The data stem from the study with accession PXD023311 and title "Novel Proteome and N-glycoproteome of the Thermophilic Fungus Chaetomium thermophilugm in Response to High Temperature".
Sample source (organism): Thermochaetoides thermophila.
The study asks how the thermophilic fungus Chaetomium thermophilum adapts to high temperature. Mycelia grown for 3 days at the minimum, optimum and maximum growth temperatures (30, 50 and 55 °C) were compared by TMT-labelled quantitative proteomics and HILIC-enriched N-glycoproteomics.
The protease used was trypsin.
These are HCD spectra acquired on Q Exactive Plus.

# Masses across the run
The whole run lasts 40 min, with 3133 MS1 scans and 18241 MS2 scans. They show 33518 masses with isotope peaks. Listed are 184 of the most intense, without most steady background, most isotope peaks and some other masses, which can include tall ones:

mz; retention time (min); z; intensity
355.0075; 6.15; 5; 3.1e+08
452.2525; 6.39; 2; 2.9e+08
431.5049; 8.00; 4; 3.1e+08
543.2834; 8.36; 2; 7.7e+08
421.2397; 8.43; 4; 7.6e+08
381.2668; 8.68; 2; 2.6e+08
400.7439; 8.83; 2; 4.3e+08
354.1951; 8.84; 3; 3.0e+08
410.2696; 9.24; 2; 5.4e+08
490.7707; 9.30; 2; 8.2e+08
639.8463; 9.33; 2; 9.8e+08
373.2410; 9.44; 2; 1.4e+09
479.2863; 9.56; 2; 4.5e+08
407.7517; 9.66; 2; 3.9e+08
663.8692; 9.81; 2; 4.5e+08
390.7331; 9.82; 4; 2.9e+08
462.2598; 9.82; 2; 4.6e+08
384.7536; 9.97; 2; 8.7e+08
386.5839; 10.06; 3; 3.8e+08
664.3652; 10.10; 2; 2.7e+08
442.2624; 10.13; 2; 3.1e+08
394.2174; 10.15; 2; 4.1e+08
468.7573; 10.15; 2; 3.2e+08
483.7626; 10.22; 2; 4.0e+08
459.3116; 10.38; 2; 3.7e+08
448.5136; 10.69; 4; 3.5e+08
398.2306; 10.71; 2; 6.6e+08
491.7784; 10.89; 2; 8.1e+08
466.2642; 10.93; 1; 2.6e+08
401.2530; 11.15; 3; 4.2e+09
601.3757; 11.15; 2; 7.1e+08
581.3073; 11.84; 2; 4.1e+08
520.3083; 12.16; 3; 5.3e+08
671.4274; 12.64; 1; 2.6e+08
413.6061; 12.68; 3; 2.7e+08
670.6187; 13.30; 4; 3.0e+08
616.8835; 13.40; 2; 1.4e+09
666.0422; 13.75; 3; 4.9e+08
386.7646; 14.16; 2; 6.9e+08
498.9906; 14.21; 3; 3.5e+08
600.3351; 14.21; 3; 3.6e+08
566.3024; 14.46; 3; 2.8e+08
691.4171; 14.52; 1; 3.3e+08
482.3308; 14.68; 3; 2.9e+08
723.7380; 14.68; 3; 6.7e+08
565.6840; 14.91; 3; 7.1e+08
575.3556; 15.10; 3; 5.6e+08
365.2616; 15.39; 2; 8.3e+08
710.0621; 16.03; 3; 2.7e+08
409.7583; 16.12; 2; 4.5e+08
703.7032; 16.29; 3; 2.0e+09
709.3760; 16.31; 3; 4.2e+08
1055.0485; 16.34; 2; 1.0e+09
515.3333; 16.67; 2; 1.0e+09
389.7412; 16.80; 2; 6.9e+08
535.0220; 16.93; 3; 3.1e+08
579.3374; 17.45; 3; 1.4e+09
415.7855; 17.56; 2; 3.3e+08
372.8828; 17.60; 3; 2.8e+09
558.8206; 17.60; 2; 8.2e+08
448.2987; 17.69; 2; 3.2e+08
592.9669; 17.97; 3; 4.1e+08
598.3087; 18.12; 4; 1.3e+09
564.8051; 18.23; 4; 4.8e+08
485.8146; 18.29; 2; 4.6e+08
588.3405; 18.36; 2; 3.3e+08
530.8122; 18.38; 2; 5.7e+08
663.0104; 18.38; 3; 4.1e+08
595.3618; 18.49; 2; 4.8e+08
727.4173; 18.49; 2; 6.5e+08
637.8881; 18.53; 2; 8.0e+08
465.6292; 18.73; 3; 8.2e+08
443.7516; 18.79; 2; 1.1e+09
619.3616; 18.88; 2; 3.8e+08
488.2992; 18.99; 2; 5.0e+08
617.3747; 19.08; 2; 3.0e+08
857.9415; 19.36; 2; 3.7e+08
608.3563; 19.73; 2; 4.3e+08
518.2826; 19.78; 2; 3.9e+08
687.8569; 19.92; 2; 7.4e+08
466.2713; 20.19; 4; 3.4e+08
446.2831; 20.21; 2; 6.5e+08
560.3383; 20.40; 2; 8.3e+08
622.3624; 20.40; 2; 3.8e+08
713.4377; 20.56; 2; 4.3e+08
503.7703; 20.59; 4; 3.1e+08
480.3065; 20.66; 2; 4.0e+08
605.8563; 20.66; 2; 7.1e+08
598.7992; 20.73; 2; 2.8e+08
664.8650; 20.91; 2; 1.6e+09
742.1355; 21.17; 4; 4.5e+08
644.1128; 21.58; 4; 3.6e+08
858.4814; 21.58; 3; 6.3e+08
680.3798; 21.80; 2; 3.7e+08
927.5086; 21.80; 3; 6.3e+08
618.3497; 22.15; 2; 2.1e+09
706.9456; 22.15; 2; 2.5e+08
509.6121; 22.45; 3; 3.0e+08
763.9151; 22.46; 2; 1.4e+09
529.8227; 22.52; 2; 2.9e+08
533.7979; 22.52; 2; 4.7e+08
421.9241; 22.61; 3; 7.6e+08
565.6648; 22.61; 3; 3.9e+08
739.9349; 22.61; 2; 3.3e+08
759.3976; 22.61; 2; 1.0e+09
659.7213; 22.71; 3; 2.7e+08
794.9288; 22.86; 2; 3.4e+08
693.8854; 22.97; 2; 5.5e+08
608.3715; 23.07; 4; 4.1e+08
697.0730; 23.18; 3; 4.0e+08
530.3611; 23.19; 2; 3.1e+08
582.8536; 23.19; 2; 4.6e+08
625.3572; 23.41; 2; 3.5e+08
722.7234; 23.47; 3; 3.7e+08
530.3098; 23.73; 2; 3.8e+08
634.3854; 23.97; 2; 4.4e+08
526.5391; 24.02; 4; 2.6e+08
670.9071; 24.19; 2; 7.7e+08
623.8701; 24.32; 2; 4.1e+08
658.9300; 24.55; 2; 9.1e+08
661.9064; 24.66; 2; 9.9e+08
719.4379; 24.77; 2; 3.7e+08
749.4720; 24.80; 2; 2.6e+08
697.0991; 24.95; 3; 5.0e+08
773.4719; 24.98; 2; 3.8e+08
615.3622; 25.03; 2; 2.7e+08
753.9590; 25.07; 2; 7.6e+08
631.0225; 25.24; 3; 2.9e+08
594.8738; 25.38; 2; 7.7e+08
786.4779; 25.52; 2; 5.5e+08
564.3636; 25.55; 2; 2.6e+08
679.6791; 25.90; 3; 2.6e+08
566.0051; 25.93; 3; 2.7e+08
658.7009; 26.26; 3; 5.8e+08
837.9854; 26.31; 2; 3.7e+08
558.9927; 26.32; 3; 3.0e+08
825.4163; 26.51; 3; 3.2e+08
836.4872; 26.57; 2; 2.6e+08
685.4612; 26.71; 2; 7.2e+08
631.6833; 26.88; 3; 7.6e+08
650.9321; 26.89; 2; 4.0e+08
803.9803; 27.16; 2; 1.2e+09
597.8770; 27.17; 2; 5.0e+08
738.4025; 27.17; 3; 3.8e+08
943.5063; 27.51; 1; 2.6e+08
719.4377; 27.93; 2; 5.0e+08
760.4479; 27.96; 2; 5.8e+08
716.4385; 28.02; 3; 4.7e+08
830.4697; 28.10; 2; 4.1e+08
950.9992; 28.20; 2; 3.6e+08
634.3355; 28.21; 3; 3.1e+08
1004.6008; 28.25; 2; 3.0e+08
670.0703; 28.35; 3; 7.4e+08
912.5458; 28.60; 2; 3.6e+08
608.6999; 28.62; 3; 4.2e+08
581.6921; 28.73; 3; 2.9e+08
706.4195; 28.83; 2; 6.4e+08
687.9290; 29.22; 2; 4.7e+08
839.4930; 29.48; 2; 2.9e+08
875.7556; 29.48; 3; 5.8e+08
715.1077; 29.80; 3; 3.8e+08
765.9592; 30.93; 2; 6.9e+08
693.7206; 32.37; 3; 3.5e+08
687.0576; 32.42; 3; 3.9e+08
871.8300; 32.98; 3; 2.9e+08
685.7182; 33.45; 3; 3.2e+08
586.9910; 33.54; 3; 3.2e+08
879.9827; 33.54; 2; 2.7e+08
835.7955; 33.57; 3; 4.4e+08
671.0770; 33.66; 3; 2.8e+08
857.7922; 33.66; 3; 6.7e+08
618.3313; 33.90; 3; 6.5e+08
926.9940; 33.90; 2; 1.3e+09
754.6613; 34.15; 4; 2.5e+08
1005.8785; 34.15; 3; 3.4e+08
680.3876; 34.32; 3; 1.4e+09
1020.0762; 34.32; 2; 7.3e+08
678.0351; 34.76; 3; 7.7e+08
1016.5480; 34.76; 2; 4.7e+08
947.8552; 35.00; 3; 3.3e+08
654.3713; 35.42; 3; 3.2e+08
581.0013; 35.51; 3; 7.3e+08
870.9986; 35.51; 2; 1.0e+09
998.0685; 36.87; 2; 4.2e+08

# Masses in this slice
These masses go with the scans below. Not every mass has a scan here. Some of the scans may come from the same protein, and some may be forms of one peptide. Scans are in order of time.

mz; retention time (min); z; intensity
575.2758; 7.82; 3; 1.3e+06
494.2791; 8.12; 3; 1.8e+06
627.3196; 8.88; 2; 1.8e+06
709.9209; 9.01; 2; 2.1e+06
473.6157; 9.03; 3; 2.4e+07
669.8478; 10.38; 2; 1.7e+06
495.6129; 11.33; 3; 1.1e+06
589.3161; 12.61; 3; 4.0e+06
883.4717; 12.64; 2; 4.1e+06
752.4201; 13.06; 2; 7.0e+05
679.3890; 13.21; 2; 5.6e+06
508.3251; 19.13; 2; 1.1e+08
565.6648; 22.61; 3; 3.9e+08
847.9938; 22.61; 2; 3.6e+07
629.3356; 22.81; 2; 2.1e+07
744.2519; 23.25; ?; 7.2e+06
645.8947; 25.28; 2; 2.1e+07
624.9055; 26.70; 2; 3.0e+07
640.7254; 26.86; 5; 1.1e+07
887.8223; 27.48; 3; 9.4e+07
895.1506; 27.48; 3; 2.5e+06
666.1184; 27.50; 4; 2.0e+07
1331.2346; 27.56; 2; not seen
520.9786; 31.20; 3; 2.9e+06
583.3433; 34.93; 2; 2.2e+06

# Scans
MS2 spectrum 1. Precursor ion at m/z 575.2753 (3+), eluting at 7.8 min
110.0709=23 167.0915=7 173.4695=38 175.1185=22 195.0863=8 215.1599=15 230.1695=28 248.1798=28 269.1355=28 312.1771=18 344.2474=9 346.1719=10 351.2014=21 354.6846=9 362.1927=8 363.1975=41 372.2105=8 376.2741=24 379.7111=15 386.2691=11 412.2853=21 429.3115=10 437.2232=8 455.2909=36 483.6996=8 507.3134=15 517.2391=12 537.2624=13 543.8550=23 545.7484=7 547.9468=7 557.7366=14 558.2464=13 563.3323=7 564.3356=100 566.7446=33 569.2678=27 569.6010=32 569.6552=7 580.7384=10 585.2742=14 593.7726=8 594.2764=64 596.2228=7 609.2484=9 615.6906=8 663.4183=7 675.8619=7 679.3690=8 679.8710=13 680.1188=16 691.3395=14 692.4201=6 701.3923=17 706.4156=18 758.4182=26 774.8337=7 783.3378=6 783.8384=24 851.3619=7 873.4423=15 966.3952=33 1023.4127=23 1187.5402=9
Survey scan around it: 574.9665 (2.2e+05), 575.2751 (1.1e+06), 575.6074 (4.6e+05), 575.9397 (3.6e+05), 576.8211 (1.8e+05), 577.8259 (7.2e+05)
Best match: [TMT6plex]-RC[Trioxidation]PGC[Carbamidomethyl]DGHGMK[TMT6plex]
Confidence in the match: probable, 90%
Source protein: Mitochondrial protein import protein mas5-like protein (CTHT_0067190, G0SGQ5, Chaetomium thermophilum)
Fragment annotation: 110.0709 = immonium H | 167.0915 = int(GH-28) | 195.0863 = int(GH) | 230.1695 = tag ion | 269.1355 = b2^2+ | 346.1719 = b4^2+ | 351.2014 = y4^2+ | 376.2741 = y1 | 379.7111 = y5^2+ | 386.2691 = b1 | 437.2232 = y6^2+ | 483.6996 = b6^2+ | 507.3134 = y2 | 517.2391 = y7^2+ | 537.2624 = b2 | 545.7484 = y8^2+ | 564.3356 = y3 | 569.2678 = precursor-18^3+ | 569.6010 = precursor-17^3+ | 580.7384 = b8^2+ | 585.2742 = y9-18^2+ | 594.2764 = y9^2+ | 609.2484 = b9^2+ | 691.3395 = b4 | 701.3923 = y4 | 758.4182 = y5 | 851.3619 = b5 | 873.4423 = y6 | 966.3952 = b6 | 1023.4127 = b7 | 1187.5402 = y9

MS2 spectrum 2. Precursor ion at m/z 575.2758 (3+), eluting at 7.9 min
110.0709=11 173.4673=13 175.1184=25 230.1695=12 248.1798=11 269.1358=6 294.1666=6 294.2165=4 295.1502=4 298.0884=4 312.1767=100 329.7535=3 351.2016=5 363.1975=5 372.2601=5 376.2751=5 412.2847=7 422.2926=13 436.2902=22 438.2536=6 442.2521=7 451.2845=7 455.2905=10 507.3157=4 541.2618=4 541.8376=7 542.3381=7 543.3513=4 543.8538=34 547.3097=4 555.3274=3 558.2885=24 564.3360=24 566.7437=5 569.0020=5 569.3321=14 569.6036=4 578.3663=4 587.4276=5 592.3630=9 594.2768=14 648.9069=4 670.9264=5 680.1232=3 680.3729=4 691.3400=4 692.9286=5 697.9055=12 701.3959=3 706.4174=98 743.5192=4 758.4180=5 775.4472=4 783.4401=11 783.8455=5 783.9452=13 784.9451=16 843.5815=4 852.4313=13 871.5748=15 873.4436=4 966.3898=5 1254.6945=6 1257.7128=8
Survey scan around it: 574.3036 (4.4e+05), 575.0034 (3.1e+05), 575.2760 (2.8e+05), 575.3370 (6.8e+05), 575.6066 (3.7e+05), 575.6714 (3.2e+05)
Best match: [TMT6plex]-RC[Trioxidation]PGC[Carbamidomethyl]DGHGMK[TMT6plex]
Confidence in the match: uncertain, 40%
Source protein: Mitochondrial protein import protein mas5-like protein (CTHT_0067190, G0SGQ5, Chaetomium thermophilum), if the peptide is right
Fragment annotation: 110.0709 = immonium H | 230.1695 = tag ion | 269.1358 = b2^2+ | 351.2016 = y4^2+ | 376.2751 = y1 | 507.3157 = y2 | 547.3097 = y3-17 | 564.3360 = y3 | 569.6036 = precursor-17^3+ | 594.2768 = y9^2+ | 691.3400 = b4 | 701.3959 = y4 | 758.4180 = y5 | 873.4436 = y6 | 966.3898 = b6

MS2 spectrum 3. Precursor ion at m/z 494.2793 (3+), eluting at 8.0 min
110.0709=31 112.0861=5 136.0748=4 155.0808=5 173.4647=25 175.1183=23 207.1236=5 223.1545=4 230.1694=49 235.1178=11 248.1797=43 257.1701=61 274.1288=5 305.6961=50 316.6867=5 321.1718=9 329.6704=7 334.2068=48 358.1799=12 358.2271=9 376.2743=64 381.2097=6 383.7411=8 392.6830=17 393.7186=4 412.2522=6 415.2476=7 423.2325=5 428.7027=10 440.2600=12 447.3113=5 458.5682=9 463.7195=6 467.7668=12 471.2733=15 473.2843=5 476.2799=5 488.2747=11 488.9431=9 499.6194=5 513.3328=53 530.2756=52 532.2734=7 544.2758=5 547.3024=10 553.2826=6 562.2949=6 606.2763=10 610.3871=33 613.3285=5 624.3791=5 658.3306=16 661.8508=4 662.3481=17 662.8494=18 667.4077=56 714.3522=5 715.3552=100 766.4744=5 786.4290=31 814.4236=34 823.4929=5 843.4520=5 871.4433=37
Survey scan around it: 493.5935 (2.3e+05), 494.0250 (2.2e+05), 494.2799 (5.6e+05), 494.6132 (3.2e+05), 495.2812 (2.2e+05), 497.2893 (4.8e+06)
Best match: [TMT6plex]-QGN[Deamidated]QGVGPHK[TMT6plex]
Confidence in the match: secure, 99%
Source protein: Fe2OG dioxygenase domain-containing protein (CTHT_0058300, G0SCS9, Chaetomium thermophilum)
Fragment annotation: 110.0709 = immonium H | 155.0808 = int(GP) | 207.1236 = int(PH-28) | 230.1694 = tag ion | 235.1178 = int(PH) | 257.1701 = y2^2+ | 305.6961 = y3^2+ | 334.2068 = y4^2+ | 358.2271 = b1 | 376.2743 = y1 | 383.7411 = y5^2+ | 412.2522 = y6^2+ | 415.2476 = b2 | 467.7668 = y7-17^2+ | 476.2799 = y7^2+ | 488.2747 = precursor-18^3+ | 513.3328 = y2 | 530.2756 = b3 | 544.2758 = b9-18^2+ | 553.2826 = b9^2+ | 610.3871 = y3 | 658.3306 = b4 | 667.4077 = y4 | 715.3552 = b5 | 766.4744 = y5 | 786.4290 = a6 | 814.4236 = b6 | 823.4929 = y6 | 843.4520 = a7 | 871.4433 = b7

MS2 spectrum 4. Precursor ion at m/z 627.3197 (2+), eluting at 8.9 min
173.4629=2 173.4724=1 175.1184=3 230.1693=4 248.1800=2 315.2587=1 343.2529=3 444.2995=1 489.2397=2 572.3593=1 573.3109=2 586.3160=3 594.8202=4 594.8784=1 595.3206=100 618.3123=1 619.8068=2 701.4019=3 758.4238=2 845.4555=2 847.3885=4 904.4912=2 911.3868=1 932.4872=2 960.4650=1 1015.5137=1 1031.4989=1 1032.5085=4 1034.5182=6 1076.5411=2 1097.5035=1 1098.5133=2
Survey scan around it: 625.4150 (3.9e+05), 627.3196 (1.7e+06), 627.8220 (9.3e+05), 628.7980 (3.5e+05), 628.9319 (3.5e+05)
Best match: [TMT6plex]-LTQEGSSM[Oxidation]R
Confidence in the match: probable, 90%
Source protein: Putative ribosome associated protein (CTHT_0006310, G0RYD6, Chaetomium thermophilum)
Fragment annotation: 175.1184 = y1 | 230.1693 = tag ion | 315.2587 = a1 | 343.2529 = b1 | 444.2995 = b2 | 489.2397 = y5-64 | 572.3593 = b3 | 595.3206 = precursor-64^2+ | 618.3123 = precursor-18^2+ | 701.4019 = b4 | 758.4238 = b5 | 845.4555 = b6 | 847.3885 = y8-64 | 904.4912 = a7 | 911.3868 = y8 | 932.4872 = b7

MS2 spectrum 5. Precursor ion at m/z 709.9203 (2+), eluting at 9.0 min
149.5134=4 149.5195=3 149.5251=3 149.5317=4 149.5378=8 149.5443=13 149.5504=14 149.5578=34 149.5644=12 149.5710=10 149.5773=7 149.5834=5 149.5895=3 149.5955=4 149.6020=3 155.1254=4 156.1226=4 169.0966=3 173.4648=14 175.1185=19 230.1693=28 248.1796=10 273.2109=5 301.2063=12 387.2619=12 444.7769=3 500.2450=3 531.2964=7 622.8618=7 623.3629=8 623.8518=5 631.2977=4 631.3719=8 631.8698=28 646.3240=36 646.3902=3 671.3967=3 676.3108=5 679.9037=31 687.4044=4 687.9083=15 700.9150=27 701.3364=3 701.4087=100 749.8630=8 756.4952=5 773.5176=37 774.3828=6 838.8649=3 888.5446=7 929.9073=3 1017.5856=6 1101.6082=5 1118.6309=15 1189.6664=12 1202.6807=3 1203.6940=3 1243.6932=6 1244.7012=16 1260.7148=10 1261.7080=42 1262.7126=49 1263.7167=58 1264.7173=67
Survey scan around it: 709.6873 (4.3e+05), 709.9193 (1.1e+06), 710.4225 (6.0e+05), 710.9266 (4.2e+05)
Best match: [TMT6plex]-ATEDQIK[TMT6plex]R
Confidence in the match: secure, 99%
Source protein: Putative ribosome associated protein (CTHT_0006310, G0RYD6, Chaetomium thermophilum)
Fragment annotation: 175.1185 = y1 | 230.1693 = tag ion | 273.2109 = a1 | 301.2063 = b1 | 387.2619 = y4^2+ | 444.7769 = y5^2+ | 531.2964 = b3 | 622.8618 = b7^2+ | 623.3629 = b7^2+ 13C | 646.3240 = b4 | 700.9150 = precursor-18^2+ | 701.4087 = precursor-17^2+ | 756.4952 = y4-17 | 773.5176 = y4 | 774.3828 = b5 | 888.5446 = y5 | 1017.5856 = y6 | 1101.6082 = y7-17 | 1118.6309 = y7

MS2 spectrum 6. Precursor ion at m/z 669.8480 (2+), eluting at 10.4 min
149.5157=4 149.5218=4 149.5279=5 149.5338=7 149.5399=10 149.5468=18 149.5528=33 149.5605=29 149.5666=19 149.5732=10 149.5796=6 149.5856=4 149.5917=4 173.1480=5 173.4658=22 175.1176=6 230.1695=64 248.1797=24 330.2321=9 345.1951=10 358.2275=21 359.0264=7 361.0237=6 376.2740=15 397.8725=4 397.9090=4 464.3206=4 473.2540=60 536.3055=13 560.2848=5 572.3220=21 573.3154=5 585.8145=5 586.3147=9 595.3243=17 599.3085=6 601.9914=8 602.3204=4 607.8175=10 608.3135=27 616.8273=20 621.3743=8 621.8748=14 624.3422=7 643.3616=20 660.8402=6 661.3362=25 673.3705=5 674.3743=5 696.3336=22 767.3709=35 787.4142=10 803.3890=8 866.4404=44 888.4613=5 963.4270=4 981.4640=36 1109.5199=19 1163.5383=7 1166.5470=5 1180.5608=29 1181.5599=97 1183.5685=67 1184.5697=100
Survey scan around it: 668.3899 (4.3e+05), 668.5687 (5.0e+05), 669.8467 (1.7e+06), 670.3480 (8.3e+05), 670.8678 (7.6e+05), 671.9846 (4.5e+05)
Best match: [TMT6plex]-QDVAC[Carbamidomethyl]C[Carbamidomethyl]K[TMT6plex]
Confidence in the match: secure, 99%
Source protein: PQ loop repeat protein (CTHT_0036560, G0S7E4, Chaetomium thermophilum)
Fragment annotation: 230.1695 = tag ion | 330.2321 = a1 | 358.2275 = b1 | 376.2740 = y1 | 473.2540 = b2 | 536.3055 = y2 | 572.3220 = b3 | 643.3616 = b4 | 660.8402 = precursor-18^2+ | 661.3362 = precursor-17^2+ | 696.3336 = y3 | 767.3709 = y4 | 803.3890 = b5 | 866.4404 = y5 | 963.4270 = b6 | 981.4640 = y6

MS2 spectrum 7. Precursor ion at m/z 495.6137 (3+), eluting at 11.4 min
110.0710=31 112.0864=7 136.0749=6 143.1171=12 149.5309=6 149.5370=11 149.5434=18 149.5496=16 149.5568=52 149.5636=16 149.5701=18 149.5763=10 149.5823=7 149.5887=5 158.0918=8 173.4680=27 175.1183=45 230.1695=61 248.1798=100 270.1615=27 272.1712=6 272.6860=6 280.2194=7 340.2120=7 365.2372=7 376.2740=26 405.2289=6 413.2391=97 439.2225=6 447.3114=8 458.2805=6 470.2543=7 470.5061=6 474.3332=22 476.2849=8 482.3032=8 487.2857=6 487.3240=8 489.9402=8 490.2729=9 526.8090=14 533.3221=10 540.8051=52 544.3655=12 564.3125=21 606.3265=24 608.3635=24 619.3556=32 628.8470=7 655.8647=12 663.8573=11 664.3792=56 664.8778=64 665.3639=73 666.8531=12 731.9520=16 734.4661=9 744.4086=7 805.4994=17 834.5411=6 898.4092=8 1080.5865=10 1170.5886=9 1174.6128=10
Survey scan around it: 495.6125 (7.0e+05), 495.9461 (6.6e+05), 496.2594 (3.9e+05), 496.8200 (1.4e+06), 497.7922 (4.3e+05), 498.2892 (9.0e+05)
Best match: [TMT6plex]-K[TMT6plex]YNSEMVR
Confidence in the match: probable, 90%
Source protein: RNA polymerase-like protein (CTHT_0045980, G0S9I2, Chaetomium thermophilum)
Fragment annotation: 112.0864 = immonium R-17 | 136.0749 = immonium Y | 158.0918 = y1-17 | 175.1183 = y1 | 230.1695 = tag ion | 405.2289 = y3 | 476.2849 = b4^2+ | 489.9402 = precursor-17^3+ | 490.2729 = precursor-17^3+ 13C | 540.8051 = b5^2+ | 606.3265 = b6^2+ | 655.8647 = b7^2+ | 898.4092 = y7

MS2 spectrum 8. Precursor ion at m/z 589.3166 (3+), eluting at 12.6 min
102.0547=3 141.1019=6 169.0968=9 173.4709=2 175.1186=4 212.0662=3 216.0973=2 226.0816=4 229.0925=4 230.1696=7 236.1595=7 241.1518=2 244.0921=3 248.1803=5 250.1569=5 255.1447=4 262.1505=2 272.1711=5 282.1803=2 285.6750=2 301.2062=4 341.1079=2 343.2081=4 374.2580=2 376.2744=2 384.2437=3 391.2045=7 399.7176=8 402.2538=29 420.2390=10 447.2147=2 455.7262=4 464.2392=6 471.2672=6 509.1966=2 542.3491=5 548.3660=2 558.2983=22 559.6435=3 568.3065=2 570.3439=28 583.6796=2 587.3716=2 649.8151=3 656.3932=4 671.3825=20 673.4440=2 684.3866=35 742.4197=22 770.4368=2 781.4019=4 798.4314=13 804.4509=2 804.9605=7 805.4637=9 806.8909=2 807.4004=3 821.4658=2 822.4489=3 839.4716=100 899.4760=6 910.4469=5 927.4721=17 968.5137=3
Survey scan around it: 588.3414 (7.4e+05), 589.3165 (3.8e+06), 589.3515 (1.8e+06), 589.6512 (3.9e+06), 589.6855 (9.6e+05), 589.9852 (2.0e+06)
Best match: [TMT6plex]-ATPANNEPALSQAPR
Confidence in the match: secure, 99%
Source protein: SWI5-dependent HO expression protein 3 (CTHT_0073240, G0SHS9, Chaetomium thermophilum)
Fragment annotation: 102.0547 = immonium E | 141.1019 = int(PA-28) | 169.0968 = int(PA) | 175.1186 = y1 | 216.0973 = int(SQ) | 226.0816 = int(NE-18) | 229.0925 = int(NN) | 230.1696 = tag ion | 244.0921 = int(NE) | 255.1447 = y2-17 | 272.1711 = y2 | 282.1803 = int(PAL) | 301.2062 = b1 | 343.2081 = y3 | 374.2580 = a2 | 384.2437 = b2-18 | 402.2538 = b2 | 420.2390 = y8^2+ | 471.2672 = y4 | 542.3491 = a4 | 558.2983 = y5 | 568.3065 = int(PALSQA) | 570.3439 = b4 | 656.3932 = a5 | 671.3825 = y6 | 684.3866 = b5 | 742.4197 = y7 | 770.4368 = a6 | 781.4019 = b6-17 | 798.4314 = b6 | 821.4658 = y8-18 | 822.4489 = y8-17 | 839.4716 = y8 | 899.4760 = a7 | 910.4469 = b7-17 | 927.4721 = b7 | 968.5137 = y9

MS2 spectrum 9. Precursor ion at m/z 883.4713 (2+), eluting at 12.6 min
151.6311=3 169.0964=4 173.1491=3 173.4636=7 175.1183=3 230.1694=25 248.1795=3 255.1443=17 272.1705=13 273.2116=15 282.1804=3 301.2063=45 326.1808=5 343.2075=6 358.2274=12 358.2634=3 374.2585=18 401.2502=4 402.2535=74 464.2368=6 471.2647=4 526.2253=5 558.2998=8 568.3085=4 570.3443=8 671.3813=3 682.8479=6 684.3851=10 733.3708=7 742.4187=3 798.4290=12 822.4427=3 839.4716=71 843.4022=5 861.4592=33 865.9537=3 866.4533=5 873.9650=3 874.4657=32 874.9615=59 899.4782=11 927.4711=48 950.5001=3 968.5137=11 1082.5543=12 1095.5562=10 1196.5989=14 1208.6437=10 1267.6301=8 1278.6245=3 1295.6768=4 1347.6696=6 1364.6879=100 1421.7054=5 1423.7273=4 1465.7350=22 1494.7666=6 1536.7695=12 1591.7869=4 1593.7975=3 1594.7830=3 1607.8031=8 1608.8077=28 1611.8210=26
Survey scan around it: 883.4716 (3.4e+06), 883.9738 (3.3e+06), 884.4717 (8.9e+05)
The same neutral mass as scan 8, at another charge and at about the same time. Recurring here: scan 8's y2, y3, y4, y5, y6, y7, y8 and y9.
Best match: [TMT6plex]-ATPANNEPALSQAPR
Confidence in the match: secure, 99%
Source protein: SWI5-dependent HO expression protein 3 (CTHT_0073240, G0SHS9, Chaetomium thermophilum)
Fragment annotation: 169.0964 = int(PA) | 175.1183 = y1 | 230.1694 = tag ion | 255.1443 = y2-17 | 272.1705 = y2 | 273.2116 = a1 | 282.1804 = int(PAL) | 301.2063 = b1 | 326.1808 = y3-17 | 343.2075 = y3 | 374.2585 = a2 | 402.2535 = b2 | 471.2647 = y4 | 526.2253 = int(PANNE) | 558.2998 = y5 | 568.3085 = int(PALSQA) | 570.3443 = b4 | 671.3813 = y6 | 682.8479 = y13^2+ | 684.3851 = b5 | 733.3708 = y14^2+ | 742.4187 = y7 | 798.4290 = b6 | 822.4427 = y8-17 | 839.4716 = y8 | 874.4657 = precursor-18^2+ | 874.9615 = precursor-17^2+ | 899.4782 = a7 | 927.4711 = b7 | 950.5001 = y9-18 | 968.5137 = y9 | 1082.5543 = y10 | 1095.5562 = b9 | 1196.5989 = y11 | 1208.6437 = b10 | 1267.6301 = y12 | 1295.6768 = b11 | 1347.6696 = y13-17 | 1364.6879 = y13 | 1423.7273 = b12 | 1465.7350 = y14 | 1494.7666 = b13

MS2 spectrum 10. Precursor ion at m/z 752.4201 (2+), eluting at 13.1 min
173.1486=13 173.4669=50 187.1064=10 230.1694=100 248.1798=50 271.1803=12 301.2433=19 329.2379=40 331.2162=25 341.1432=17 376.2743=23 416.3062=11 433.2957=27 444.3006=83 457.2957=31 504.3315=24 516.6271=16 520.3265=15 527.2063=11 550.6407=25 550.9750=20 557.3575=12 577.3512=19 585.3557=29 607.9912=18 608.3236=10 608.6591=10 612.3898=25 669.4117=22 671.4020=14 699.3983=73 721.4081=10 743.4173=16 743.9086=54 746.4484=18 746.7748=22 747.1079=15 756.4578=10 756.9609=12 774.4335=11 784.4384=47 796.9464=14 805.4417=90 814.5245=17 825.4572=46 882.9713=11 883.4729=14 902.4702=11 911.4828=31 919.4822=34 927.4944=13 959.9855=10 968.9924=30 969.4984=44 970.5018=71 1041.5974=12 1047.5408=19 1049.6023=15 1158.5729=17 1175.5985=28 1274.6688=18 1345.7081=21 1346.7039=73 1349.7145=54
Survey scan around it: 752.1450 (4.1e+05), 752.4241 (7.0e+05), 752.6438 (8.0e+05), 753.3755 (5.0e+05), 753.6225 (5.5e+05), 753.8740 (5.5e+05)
Best match: [TMT6plex]-VQQNPMGSGK[TMT6plex]
Confidence in the match: secure, 99%
Source protein: Mediator of RNA polymerase II transcription subunit 6 (MED6, G0SGT8, Chaetomium thermophilum)
Fragment annotation: 230.1694 = tag ion | 301.2433 = a1 | 329.2379 = b1 | 376.2743 = y1 | 433.2957 = y2 | 457.2957 = b2 | 520.3265 = y3 | 557.3575 = a3 | 577.3512 = y4 | 585.3557 = b3 | 671.4020 = a4 | 699.3983 = b4 | 743.4173 = precursor-18^2+ | 743.9086 = precursor-17^2+ | 805.4417 = y6 | 919.4822 = y7 | 927.4944 = b6 | 1047.5408 = y8 | 1158.5729 = y9-17 | 1175.5985 = y9

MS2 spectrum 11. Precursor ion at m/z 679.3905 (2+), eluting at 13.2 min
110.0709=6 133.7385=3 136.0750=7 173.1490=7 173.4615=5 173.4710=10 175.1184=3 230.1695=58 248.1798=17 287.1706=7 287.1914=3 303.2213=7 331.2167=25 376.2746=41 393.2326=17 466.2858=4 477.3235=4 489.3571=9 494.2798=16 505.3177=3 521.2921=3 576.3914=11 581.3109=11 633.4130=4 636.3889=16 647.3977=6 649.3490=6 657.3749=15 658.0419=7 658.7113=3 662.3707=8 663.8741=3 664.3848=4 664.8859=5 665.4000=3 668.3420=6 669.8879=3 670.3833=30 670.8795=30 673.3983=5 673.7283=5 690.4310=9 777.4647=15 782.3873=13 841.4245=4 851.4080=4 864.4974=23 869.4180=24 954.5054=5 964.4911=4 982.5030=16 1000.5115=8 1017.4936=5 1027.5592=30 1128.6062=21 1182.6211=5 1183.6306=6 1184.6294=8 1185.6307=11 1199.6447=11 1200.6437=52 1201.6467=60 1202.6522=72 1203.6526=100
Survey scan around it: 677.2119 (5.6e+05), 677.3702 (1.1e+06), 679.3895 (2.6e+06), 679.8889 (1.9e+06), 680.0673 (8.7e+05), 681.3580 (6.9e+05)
Best match: [TMT6plex]-TYSSNSIK[TMT6plex]
Confidence in the match: secure, 99%
Source protein: non-specific serine/threonine protein kinase (CTHT_0005670, G0RY73, Chaetomium thermophilum)
Fragment annotation: 136.0750 = immonium Y | 230.1695 = tag ion | 303.2213 = a1 | 331.2167 = b1 | 376.2746 = y1 | 466.2858 = a2 | 489.3571 = y2 | 494.2798 = b2 | 576.3914 = y3 | 581.3109 = b3 | 668.3420 = b4 | 670.3833 = precursor-18^2+ | 670.8795 = precursor-17^2+ | 690.4310 = y4 | 777.4647 = y5 | 782.3873 = b5 | 841.4245 = a6 | 851.4080 = b6-18 | 864.4974 = y6 | 869.4180 = b6 | 954.5054 = a7 | 964.4911 = b7-18 | 982.5030 = b7 | 1027.5592 = y7

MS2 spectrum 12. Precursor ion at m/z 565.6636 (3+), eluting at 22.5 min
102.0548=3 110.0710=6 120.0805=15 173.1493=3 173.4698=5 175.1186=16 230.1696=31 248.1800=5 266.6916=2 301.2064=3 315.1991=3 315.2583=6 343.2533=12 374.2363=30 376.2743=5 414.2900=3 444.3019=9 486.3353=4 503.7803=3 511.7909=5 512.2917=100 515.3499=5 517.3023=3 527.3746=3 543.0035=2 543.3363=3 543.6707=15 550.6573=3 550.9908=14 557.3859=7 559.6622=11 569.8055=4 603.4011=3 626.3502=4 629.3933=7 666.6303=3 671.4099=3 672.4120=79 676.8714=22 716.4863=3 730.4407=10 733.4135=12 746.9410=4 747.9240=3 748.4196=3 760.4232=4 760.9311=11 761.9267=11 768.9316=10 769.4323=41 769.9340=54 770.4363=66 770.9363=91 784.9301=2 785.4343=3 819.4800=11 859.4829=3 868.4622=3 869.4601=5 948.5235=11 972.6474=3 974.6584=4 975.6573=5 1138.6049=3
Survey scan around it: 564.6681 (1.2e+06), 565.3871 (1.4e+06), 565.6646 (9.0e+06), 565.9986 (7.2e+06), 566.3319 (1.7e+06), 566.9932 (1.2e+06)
Best match: [TMT6plex]-LTLDFETNK[TMT6plex]R
Confidence in the match: secure, 99%
Source protein: 40S ribosomal protein S17-like protein (CTHT_0037790, G0S871, Chaetomium thermophilum)
Fragment annotation: 102.0548 = immonium E | 120.0805 = immonium F | 175.1186 = y1 | 230.1696 = tag ion | 266.6916 = y2^2+ | 315.1991 = y3-17^2+ | 315.2583 = a1 | 343.2533 = b1 | 374.2363 = y4^2+ | 444.3019 = b2 | 503.7803 = y6-17^2+ | 512.2917 = y6^2+ | 515.3499 = y2-17 | 557.3859 = b3 | 559.6622 = precursor-18^3+ | 569.8055 = y7^2+ | 626.3502 = y8^2+ | 629.3933 = y3-17 | 672.4120 = b4 | 676.8714 = y9^2+ | 730.4407 = y4-17 | 819.4800 = b5 | 859.4829 = y5-17 | 948.5235 = b6 | 1138.6049 = y7

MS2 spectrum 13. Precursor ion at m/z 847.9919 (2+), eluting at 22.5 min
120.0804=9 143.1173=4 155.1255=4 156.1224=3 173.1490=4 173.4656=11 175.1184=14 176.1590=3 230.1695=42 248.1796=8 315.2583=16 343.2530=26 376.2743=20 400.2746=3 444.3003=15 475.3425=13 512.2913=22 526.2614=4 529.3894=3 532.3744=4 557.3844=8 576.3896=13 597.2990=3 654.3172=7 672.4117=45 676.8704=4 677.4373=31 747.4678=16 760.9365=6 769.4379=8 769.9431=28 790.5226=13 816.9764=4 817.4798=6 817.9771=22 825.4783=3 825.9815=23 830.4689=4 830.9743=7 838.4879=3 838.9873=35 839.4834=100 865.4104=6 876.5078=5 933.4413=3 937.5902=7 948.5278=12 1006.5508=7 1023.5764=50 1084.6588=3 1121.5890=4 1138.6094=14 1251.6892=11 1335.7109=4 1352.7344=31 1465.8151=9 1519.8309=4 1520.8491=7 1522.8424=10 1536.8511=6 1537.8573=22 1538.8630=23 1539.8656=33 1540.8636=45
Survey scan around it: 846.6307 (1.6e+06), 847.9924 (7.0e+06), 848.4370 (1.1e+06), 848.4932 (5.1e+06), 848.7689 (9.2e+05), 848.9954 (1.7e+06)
Same neutral mass as scan 12, at another charge and at about the same time. The peaks in common include that scan's b2, b3, b4, b6, y1, y6^2+, y7 and y9^2+.
Best match: [TMT6plex]-LTLDFETNK[TMT6plex]R
Confidence in the match: secure, 99%
Source protein: 40S ribosomal protein S17-like protein (CTHT_0037790, G0S871, Chaetomium thermophilum)
Fragment annotation: 120.0804 = immonium F | 175.1184 = y1 | 230.1695 = tag ion | 315.2583 = a1 | 343.2530 = b1 | 444.3003 = b2 | 512.2913 = y6^2+ | 529.3894 = a3 | 532.3744 = y2 | 557.3844 = b3 | 672.4117 = b4 | 676.8704 = y9^2+ | 747.4678 = y4 | 760.9365 = b9^2+ | 838.9873 = precursor-18^2+ | 839.4834 = precursor-17^2+ | 876.5078 = y5 | 948.5278 = b6 | 1006.5508 = y6-17 | 1023.5764 = y6 | 1138.6094 = y7 | 1251.6892 = y8 | 1335.7109 = y9-17 | 1352.7344 = y9

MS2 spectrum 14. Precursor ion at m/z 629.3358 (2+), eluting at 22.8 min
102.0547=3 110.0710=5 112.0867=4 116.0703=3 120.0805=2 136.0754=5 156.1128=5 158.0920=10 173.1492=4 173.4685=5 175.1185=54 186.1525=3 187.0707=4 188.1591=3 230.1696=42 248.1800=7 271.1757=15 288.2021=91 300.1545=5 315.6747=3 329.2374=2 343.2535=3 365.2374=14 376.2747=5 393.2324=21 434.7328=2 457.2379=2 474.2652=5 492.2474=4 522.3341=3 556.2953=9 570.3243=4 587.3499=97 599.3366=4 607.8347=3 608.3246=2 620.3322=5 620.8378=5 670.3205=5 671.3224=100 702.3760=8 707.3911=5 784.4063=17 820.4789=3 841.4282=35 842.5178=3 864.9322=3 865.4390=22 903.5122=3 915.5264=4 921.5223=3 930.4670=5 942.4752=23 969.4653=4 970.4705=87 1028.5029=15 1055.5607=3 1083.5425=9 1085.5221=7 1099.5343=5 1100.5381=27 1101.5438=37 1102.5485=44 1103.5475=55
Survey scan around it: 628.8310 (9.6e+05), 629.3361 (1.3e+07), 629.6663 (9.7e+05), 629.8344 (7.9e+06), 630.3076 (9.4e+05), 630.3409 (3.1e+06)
Best match: [TMT6plex]-YYDLGEIR
Confidence in the match: secure, 99%
Source protein: Ca3427-like PBP 2 domain-containing protein (CTHT_0050400, G0SD13, Chaetomium thermophilum)
Fragment annotation: 102.0547 = immonium E | 112.0867 = immonium R-17 | 136.0754 = immonium Y | 158.0920 = y1-17 | 175.1185 = y1 | 187.0707 = int(GE) | 230.1696 = tag ion | 271.1757 = y2-17 | 288.2021 = y2 | 300.1545 = int(LGE) | 365.2374 = a1 | 393.2324 = b1 | 457.2379 = y4-17 | 474.2652 = y4 | 556.2953 = b2 | 570.3243 = y5-17 | 587.3499 = y5 | 620.3322 = precursor-18^2+ | 620.8378 = precursor-18^2+ 13C | 671.3224 = b3 | 702.3760 = y6 | 784.4063 = b4 | 841.4282 = b5 | 865.4390 = y7 | 942.4752 = a6 | 970.4705 = b6

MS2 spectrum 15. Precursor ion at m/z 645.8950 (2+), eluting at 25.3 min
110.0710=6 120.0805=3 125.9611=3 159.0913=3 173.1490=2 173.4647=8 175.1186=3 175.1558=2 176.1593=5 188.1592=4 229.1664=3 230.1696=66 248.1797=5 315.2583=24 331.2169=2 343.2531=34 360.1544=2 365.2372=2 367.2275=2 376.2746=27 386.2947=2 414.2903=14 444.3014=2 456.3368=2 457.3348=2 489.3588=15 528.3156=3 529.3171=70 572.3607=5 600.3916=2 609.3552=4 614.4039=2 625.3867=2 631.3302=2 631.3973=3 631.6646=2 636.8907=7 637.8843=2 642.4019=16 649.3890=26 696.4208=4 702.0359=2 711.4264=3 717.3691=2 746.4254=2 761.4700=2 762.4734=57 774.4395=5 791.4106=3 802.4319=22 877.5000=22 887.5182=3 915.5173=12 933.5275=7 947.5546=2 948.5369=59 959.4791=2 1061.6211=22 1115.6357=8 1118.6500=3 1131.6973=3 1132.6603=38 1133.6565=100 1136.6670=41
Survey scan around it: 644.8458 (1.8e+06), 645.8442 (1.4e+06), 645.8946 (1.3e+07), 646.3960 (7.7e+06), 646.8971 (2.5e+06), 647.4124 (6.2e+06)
Best match: [TMT6plex]-IADLC[Carbamidomethyl]LK[TMT6plex]
Confidence in the match: secure, 99%
Source protein: Aminotransferase-like protein (CTHT_0001820, G0RZ61, Chaetomium thermophilum)
Fragment annotation: 230.1696 = tag ion | 315.2583 = a1 | 343.2531 = b1 | 376.2746 = y1 | 386.2947 = a2 | 414.2903 = b2 | 489.3588 = y2 | 529.3171 = b3 | 614.4039 = a4 | 636.8907 = precursor-18^2+ | 642.4019 = b4 | 649.3890 = y3 | 762.4734 = y4 | 774.4395 = a5 | 802.4319 = b5 | 877.5000 = y5 | 887.5182 = a6 | 915.5173 = b6 | 948.5369 = y6

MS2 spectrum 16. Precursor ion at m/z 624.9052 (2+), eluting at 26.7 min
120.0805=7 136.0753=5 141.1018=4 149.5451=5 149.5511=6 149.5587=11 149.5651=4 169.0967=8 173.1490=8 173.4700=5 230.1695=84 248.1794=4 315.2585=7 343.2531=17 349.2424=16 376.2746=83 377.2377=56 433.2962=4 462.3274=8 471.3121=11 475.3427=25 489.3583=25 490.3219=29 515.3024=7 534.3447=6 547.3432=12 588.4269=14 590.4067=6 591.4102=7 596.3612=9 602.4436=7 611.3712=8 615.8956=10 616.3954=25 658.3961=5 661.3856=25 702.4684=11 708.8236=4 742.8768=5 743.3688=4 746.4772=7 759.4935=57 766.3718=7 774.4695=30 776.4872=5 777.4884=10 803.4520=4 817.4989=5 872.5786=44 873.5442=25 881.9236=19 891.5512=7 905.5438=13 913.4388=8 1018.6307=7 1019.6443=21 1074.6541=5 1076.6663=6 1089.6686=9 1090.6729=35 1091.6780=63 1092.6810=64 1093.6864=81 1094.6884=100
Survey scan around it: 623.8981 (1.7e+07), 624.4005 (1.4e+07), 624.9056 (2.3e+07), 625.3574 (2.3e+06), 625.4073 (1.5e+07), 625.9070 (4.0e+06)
Best match: [TMT6plex]-FIGNLVK[TMT6plex]
Confidence in the match: secure, 99%
Source protein: Peptidase A1 domain-containing protein (CTHT_0041530, G0SAA2, Chaetomium thermophilum)
Fragment annotation: 120.0805 = immonium F | 230.1695 = tag ion | 349.2424 = a1 | 376.2746 = y1 | 377.2377 = b1 | 462.3274 = a2 | 475.3427 = y2 | 490.3219 = b2 | 547.3432 = b3 | 588.4269 = y3 | 615.8956 = precursor-18^2+ | 616.3954 = precursor-17^2+ | 661.3856 = b4 | 702.4684 = y4 | 746.4772 = a5 | 759.4935 = y5 | 774.4695 = b5 | 872.5786 = y6 | 873.5442 = b6

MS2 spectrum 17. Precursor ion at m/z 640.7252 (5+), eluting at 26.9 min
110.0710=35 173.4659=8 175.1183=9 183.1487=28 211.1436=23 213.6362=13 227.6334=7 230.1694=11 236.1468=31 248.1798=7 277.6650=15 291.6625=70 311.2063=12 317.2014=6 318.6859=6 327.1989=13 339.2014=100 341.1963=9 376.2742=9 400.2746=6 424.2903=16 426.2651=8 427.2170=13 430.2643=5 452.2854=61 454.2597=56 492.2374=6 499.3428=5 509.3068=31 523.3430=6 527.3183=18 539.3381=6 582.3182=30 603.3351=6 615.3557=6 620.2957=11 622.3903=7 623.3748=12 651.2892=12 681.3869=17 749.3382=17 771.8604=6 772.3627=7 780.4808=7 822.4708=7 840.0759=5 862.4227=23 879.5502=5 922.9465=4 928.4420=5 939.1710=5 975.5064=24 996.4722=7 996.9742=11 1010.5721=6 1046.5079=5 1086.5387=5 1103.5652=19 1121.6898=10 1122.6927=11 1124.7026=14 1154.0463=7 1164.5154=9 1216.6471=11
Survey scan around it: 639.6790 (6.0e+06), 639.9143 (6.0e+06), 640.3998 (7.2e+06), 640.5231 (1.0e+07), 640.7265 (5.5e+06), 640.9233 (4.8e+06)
Best match: [TMT6plex]-SHQVPITDVHENEEHLQLLEQWMR at M+2
Confidence in the match: secure, 99%
Source protein: Phosphoketolase-like protein (CTHT_0017250, G0S2H5, Chaetomium thermophilum)
Fragment annotation: 110.0710 = immonium H | 175.1183 = y1 | 227.6334 = b2^2+ | 230.1694 = tag ion | 291.6625 = b3^2+ | 317.2014 = b1 | 341.1963 = b4^2+ | 426.2651 = a2 | 427.2170 = int(PITD) | 454.2597 = b2 | 492.2374 = y3 | 582.3182 = b3 | 620.2957 = y4 | 681.3869 = b4 | 749.3382 = y5 | 862.4227 = y6 | 922.9465 = b14^2+ | 975.5064 = y7 | 996.4722 = y15^2+ | 996.9742 = y15^2+ 13C | 1086.5387 = y8-17 | 1103.5652 = y8 | 1154.0463 = y18^2+ | 1216.6471 = y9

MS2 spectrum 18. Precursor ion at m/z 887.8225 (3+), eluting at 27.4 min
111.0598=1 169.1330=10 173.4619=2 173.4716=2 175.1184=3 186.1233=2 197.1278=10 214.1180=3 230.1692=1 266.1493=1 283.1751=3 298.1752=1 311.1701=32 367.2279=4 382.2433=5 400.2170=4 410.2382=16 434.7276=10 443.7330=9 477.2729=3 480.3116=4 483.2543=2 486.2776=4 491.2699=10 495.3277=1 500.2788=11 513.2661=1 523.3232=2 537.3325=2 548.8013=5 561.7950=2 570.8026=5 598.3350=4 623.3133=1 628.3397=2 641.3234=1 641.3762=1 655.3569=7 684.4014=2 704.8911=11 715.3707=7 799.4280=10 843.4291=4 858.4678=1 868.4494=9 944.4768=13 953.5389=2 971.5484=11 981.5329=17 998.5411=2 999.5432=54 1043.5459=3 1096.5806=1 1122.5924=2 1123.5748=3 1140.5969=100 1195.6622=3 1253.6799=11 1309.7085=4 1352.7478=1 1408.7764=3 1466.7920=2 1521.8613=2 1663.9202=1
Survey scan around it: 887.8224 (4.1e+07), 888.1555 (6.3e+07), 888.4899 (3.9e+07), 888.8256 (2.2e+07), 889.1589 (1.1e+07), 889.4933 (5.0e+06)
Best match: [TMT6plex]-HLGFDSIPVNVIPVTQSQPVER
Confidence in the match: secure, 99%
Source protein: 40S ribosomal protein S17-like protein (CTHT_0037790, G0S871, Chaetomium thermophilum)
Fragment annotation: 169.1330 = int(PV-28) | 175.1184 = y1 | 186.1233 = int(VN-28) | 197.1278 = int(PV) | 214.1180 = int(VN) | 230.1692 = tag ion | 298.1752 = int(SIP) | 311.1701 = int(PVN) | 367.2279 = b1 | 400.2170 = b5^2+ | 410.2382 = int(PVNV) | 434.7276 = b6-18^2+ | 443.7330 = b6^2+ | 480.3116 = b2 | 483.2543 = y4-17 | 491.2699 = b7-18^2+ | 500.2788 = y4 | 513.2661 = y9-18^2+ | 523.3232 = int(PVNVI) | 537.3325 = b3 | 548.8013 = b8^2+ | 561.7950 = y10-18^2+ | 570.8026 = y10^2+ | 598.3350 = b9^2+ | 628.3397 = y5 | 641.3234 = int(PVTQSQ) | 655.3569 = b10^2+ | 684.4014 = b4 | 704.8911 = b11^2+ | 715.3707 = y6 | 799.4280 = b5 | 843.4291 = y7 | 868.4494 = b6-18 | 944.4768 = y8 | 971.5484 = a7 | 981.5329 = b7-18 | 999.5432 = b7 | 1043.5459 = y9 | 1122.5924 = y10-18 | 1123.5748 = y10-17 | 1140.5969 = y10 | 1195.6622 = b9 | 1253.6799 = y11 | 1309.7085 = b10 | 1352.7478 = y12 | 1408.7764 = b11 | 1466.7920 = y13 | 1521.8613 = b12

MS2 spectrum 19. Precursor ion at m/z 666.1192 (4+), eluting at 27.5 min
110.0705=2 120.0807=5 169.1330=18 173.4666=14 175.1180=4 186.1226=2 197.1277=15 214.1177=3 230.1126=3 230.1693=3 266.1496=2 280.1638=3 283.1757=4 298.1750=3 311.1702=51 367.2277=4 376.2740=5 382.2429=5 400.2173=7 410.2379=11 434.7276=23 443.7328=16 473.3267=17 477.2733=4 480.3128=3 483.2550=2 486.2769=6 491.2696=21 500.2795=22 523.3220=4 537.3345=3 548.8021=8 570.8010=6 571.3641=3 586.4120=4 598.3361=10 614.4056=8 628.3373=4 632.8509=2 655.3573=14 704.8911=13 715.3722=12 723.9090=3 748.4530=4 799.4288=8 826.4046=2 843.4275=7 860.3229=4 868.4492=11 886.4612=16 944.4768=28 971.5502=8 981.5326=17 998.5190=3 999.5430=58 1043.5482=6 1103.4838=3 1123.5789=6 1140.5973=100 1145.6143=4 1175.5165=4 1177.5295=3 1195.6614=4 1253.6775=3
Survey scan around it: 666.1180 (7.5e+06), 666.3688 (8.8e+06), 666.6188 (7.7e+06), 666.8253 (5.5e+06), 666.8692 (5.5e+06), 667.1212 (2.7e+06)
Same neutral mass as scan 18, in a different charge state and at about the same time. The peaks in common include scan 18's y5, y6, y7, y8, y9, y10, y10^2+ and y11.
Best match: [TMT6plex]-HLGFDSIPVNVIPVTQSQPVER
Confidence in the match: secure, 99%
Source protein: 40S ribosomal protein S17-like protein (CTHT_0037790, G0S871, Chaetomium thermophilum)
Fragment annotation: 110.0705 = immonium H | 120.0807 = immonium F | 169.1330 = int(PV-28) | 175.1180 = y1 | 186.1226 = int(VN-28) | 197.1277 = int(PV) | 214.1177 = int(VN) | 230.1126 = int(TQ) | 230.1693 = tag ion | 280.1638 = int(SIP-18) | 298.1750 = int(SIP) | 311.1702 = int(PVN) | 367.2277 = b1 | 400.2173 = b5^2+ | 410.2379 = int(PVNV) | 434.7276 = b6-18^2+ | 443.7328 = b6^2+ | 480.3128 = b2 | 483.2550 = y4-17 | 491.2696 = b7-18^2+ | 500.2795 = y4 | 523.3220 = int(PVNVI) | 537.3345 = b3 | 548.8021 = b8^2+ | 570.8010 = y10^2+ | 598.3361 = b9^2+ | 628.3373 = y5 | 655.3573 = b10^2+ | 704.8911 = b11^2+ | 715.3722 = y6 | 799.4288 = b5 | 826.4046 = y7-17 | 843.4275 = y7 | 868.4492 = b6-18 | 886.4612 = b6 | 944.4768 = y8 | 971.5502 = a7 | 981.5326 = b7-18 | 999.5430 = b7 | 1043.5482 = y9 | 1123.5789 = y10-17 | 1140.5973 = y10 | 1195.6614 = b9 | 1253.6775 = y11

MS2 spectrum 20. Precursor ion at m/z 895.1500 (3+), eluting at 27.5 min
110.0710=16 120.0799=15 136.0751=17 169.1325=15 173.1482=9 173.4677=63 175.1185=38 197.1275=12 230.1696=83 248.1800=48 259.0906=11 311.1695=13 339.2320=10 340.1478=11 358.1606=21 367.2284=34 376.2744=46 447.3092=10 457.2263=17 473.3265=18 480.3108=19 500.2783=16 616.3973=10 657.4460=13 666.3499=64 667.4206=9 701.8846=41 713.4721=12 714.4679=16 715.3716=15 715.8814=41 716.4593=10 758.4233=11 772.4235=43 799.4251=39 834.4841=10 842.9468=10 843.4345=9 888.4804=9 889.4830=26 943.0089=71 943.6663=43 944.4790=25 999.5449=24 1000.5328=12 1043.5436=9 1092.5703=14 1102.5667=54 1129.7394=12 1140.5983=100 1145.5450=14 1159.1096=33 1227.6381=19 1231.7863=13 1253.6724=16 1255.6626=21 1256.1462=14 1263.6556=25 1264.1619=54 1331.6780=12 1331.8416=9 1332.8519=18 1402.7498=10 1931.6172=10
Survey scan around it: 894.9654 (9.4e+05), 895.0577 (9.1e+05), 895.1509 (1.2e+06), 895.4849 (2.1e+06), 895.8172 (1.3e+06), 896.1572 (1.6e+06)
Best match: unassigned

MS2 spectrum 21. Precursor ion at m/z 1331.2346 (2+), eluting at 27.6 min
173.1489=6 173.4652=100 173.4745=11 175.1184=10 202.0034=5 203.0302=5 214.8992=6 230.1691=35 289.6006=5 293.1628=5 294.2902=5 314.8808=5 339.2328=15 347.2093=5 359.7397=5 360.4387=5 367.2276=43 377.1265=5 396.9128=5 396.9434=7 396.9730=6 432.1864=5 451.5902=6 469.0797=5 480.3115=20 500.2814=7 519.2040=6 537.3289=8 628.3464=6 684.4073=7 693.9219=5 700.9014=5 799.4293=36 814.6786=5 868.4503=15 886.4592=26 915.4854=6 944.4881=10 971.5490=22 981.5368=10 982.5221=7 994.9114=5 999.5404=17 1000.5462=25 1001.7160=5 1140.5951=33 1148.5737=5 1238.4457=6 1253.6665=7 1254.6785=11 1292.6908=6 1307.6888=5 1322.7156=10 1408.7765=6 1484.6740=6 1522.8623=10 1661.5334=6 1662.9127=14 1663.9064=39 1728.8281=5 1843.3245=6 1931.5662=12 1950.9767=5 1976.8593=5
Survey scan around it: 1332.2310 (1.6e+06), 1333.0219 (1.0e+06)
Same neutral mass as scan 19, at another charge and at about the same time. Shared peaks include that scan's b6, b7, y1, y4, y5, y8, y10 and y11.
Best match: [TMT6plex]-HLGFDSIPVNVIPVTQSQPVER
Confidence in the match: secure, 99%
Source protein: 40S ribosomal protein S17-like protein (CTHT_0037790, G0S871, Chaetomium thermophilum)
Fragment annotation: 175.1184 = y1 | 230.1691 = tag ion | 339.2328 = a1 | 367.2276 = b1 | 480.3115 = b2 | 500.2814 = y4 | 537.3289 = b3 | 628.3464 = y5 | 684.4073 = b4 | 799.4293 = b5 | 868.4503 = b6-18 | 886.4592 = b6 | 944.4881 = y8 | 971.5490 = a7 | 981.5368 = b7-18 | 999.5404 = b7 | 1140.5951 = y10 | 1253.6665 = y11 | 1254.6785 = y11 13C | 1292.6908 = b10-17 | 1322.7156 = precursor-17^2+ | 1408.7765 = b11 | 1662.9127 = y15

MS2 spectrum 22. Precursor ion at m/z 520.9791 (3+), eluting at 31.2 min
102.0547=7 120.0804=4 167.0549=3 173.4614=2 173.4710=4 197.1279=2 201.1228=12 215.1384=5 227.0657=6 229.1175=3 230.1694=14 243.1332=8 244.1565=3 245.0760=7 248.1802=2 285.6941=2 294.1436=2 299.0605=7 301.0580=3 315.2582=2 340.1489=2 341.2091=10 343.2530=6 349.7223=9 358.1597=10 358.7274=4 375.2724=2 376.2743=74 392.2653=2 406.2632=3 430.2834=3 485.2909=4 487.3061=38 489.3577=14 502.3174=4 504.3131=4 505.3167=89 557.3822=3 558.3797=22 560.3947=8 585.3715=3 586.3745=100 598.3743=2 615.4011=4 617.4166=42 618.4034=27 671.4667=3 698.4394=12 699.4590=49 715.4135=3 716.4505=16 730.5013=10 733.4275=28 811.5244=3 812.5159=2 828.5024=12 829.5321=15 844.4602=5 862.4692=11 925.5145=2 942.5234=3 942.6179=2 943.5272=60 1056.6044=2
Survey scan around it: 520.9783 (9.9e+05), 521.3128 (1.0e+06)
Best match: [TMT6plex]-ISGVLEDLEK[TMT6plex]
Confidence in the match: secure, 99%
Source protein: prephenate dehydratase (CTHT_0023050, G0S4P4, Chaetomium thermophilum)
Fragment annotation: 102.0547 = immonium E | 201.1228 = int(DL-28) | 215.1384 = int(LE-28) | 227.0657 = int(ED-18) | 229.1175 = int(DL) | 230.1694 = tag ion | 243.1332 = int(LE) | 244.1565 = y2-18^2+ | 245.0760 = int(ED) | 315.2582 = a1 | 340.1489 = int(LED-18) | 343.2530 = b1 | 358.1597 = int(LED) | 376.2743 = y1 | 430.2834 = b2 | 487.3061 = b3 | 505.3167 = y2 | 558.3797 = a4 | 586.3745 = b4 | 618.4034 = y3 | 671.4667 = a5 | 699.4590 = b5 | 715.4135 = y4-18 | 733.4275 = y4 | 828.5024 = b6 | 844.4602 = y5-18 | 862.4692 = y5 | 925.5145 = b7-18 | 943.5272 = b7 | 1056.6044 = b8

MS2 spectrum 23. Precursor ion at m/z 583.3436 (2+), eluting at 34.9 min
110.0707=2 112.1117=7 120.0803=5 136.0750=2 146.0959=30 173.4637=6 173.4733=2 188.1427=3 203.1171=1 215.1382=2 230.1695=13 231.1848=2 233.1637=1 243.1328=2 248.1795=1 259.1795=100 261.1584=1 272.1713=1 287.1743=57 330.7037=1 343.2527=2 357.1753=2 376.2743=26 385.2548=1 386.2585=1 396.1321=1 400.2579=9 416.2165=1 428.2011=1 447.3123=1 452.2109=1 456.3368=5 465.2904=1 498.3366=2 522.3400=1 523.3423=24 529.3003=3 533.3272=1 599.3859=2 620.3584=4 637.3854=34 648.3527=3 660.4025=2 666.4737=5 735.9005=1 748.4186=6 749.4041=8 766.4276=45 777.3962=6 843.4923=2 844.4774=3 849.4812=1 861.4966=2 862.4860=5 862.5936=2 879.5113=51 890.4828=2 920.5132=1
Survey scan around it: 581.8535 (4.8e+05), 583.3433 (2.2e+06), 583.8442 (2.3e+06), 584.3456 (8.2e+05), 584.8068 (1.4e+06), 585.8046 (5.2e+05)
Best match: [TMT6plex]-GVMMAAK[TMT6plex]
Confidence in the match: uncertain, 50%
Source protein: Protein SDA1 (SDA1, G0S215, Chaetomium thermophilum), if the peptide is right
Fragment annotation: 230.1695 = tag ion | 376.2743 = y1 | 386.2585 = b2 | 447.3123 = y2 | 648.3527 = b4 | 862.4860 = y6-17 | 879.5113 = y6

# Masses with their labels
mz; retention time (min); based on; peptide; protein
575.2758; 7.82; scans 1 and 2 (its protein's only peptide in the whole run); [TMT6plex]-RC[Trioxidation]PGC[Carbamidomethyl]DGHGMK[TMT6plex]; Mitochondrial protein import protein mas5-like protein (G0SGQ5) (rests on one peptide)
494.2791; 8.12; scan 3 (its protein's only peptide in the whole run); [TMT6plex]-QGN[Deamidated]QGVGPHK[TMT6plex]; Fe2OG dioxygenase domain-containing protein (G0SCS9) (rests on one peptide)
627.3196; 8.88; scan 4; [TMT6plex]-LTQEGSSM[Oxidation]R; Putative ribosome associated protein (G0RYD6)
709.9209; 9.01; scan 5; [TMT6plex]-ATEDQIK[TMT6plex]R; Putative ribosome associated protein (G0RYD6)
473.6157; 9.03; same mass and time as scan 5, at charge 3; [TMT6plex]-ATEDQIK[TMT6plex]R; Putative ribosome associated protein (G0RYD6)
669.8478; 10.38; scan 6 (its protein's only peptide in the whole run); [TMT6plex]-QDVAC[Carbamidomethyl]C[Carbamidomethyl]K[TMT6plex]; PQ loop repeat protein (G0S7E4) (rests on one peptide)
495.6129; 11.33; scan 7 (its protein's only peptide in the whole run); [TMT6plex]-K[TMT6plex]YNSEMVR; RNA polymerase-like protein (G0S9I2) (rests on one peptide)
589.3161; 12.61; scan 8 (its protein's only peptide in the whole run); [TMT6plex]-ATPANNEPALSQAPR; SWI5-dependent HO expression protein 3 (G0SHS9) (rests on one peptide)
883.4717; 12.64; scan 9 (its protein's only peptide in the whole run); [TMT6plex]-ATPANNEPALSQAPR; SWI5-dependent HO expression protein 3 (G0SHS9) (rests on one peptide)
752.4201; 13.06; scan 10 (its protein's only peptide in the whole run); [TMT6plex]-VQQNPMGSGK[TMT6plex]; MED6 (rests on one peptide)
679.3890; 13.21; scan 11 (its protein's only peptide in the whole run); [TMT6plex]-TYSSNSIK[TMT6plex]; non-specific serine/threonine protein kinase (G0RY73) (rests on one peptide)
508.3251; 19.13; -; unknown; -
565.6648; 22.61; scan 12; [TMT6plex]-LTLDFETNK[TMT6plex]R; 40S ribosomal protein S17-like protein (G0S871)
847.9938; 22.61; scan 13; [TMT6plex]-LTLDFETNK[TMT6plex]R; 40S ribosomal protein S17-like protein (G0S871)
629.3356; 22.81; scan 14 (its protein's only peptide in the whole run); [TMT6plex]-YYDLGEIR; Ca3427-like PBP 2 domain-containing protein (G0SD13) (rests on one peptide)
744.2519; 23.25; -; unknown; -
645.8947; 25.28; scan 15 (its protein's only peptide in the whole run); [TMT6plex]-IADLC[Carbamidomethyl]LK[TMT6plex]; Aminotransferase-like protein (G0RZ61) (rests on one peptide)
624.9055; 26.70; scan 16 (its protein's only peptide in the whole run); [TMT6plex]-FIGNLVK[TMT6plex]; Peptidase A1 domain-containing protein (G0SAA2) (rests on one peptide)
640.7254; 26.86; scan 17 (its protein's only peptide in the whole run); [TMT6plex]-SHQVPITDVHENEEHLQLLEQWMR at M+2; Phosphoketolase-like protein (G0S2H5) (rests on one peptide)
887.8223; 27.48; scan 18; [TMT6plex]-HLGFDSIPVNVIPVTQSQPVER; 40S ribosomal protein S17-like protein (G0S871)
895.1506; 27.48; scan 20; unknown; -
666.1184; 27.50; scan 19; [TMT6plex]-HLGFDSIPVNVIPVTQSQPVER; 40S ribosomal protein S17-like protein (G0S871)
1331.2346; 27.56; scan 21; [TMT6plex]-HLGFDSIPVNVIPVTQSQPVER; 40S ribosomal protein S17-like protein (G0S871)
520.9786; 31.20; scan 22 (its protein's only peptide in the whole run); [TMT6plex]-ISGVLEDLEK[TMT6plex]; prephenate dehydratase (G0S4P4) (rests on one peptide)
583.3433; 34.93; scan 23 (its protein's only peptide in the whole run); [TMT6plex]-GVMMAAK[TMT6plex] (only a guess); SDA1, if the peptide is right (rests on one peptide)

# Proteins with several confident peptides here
- Scans 4 and 5: 2 peptides of Putative ribosome associated protein (CTHT_0006310, G0RYD6, Chaetomium thermophilum). These scans cover residues 29-37 and 116-123 of its 446 residues.
- Scans 12, 13, 18, 19 and 21: 2 peptides of 40S ribosomal protein S17-like protein (CTHT_0037790, G0S871, Chaetomium thermophilum). These scans cover residues 24-33 and 114-135 of its 143 residues.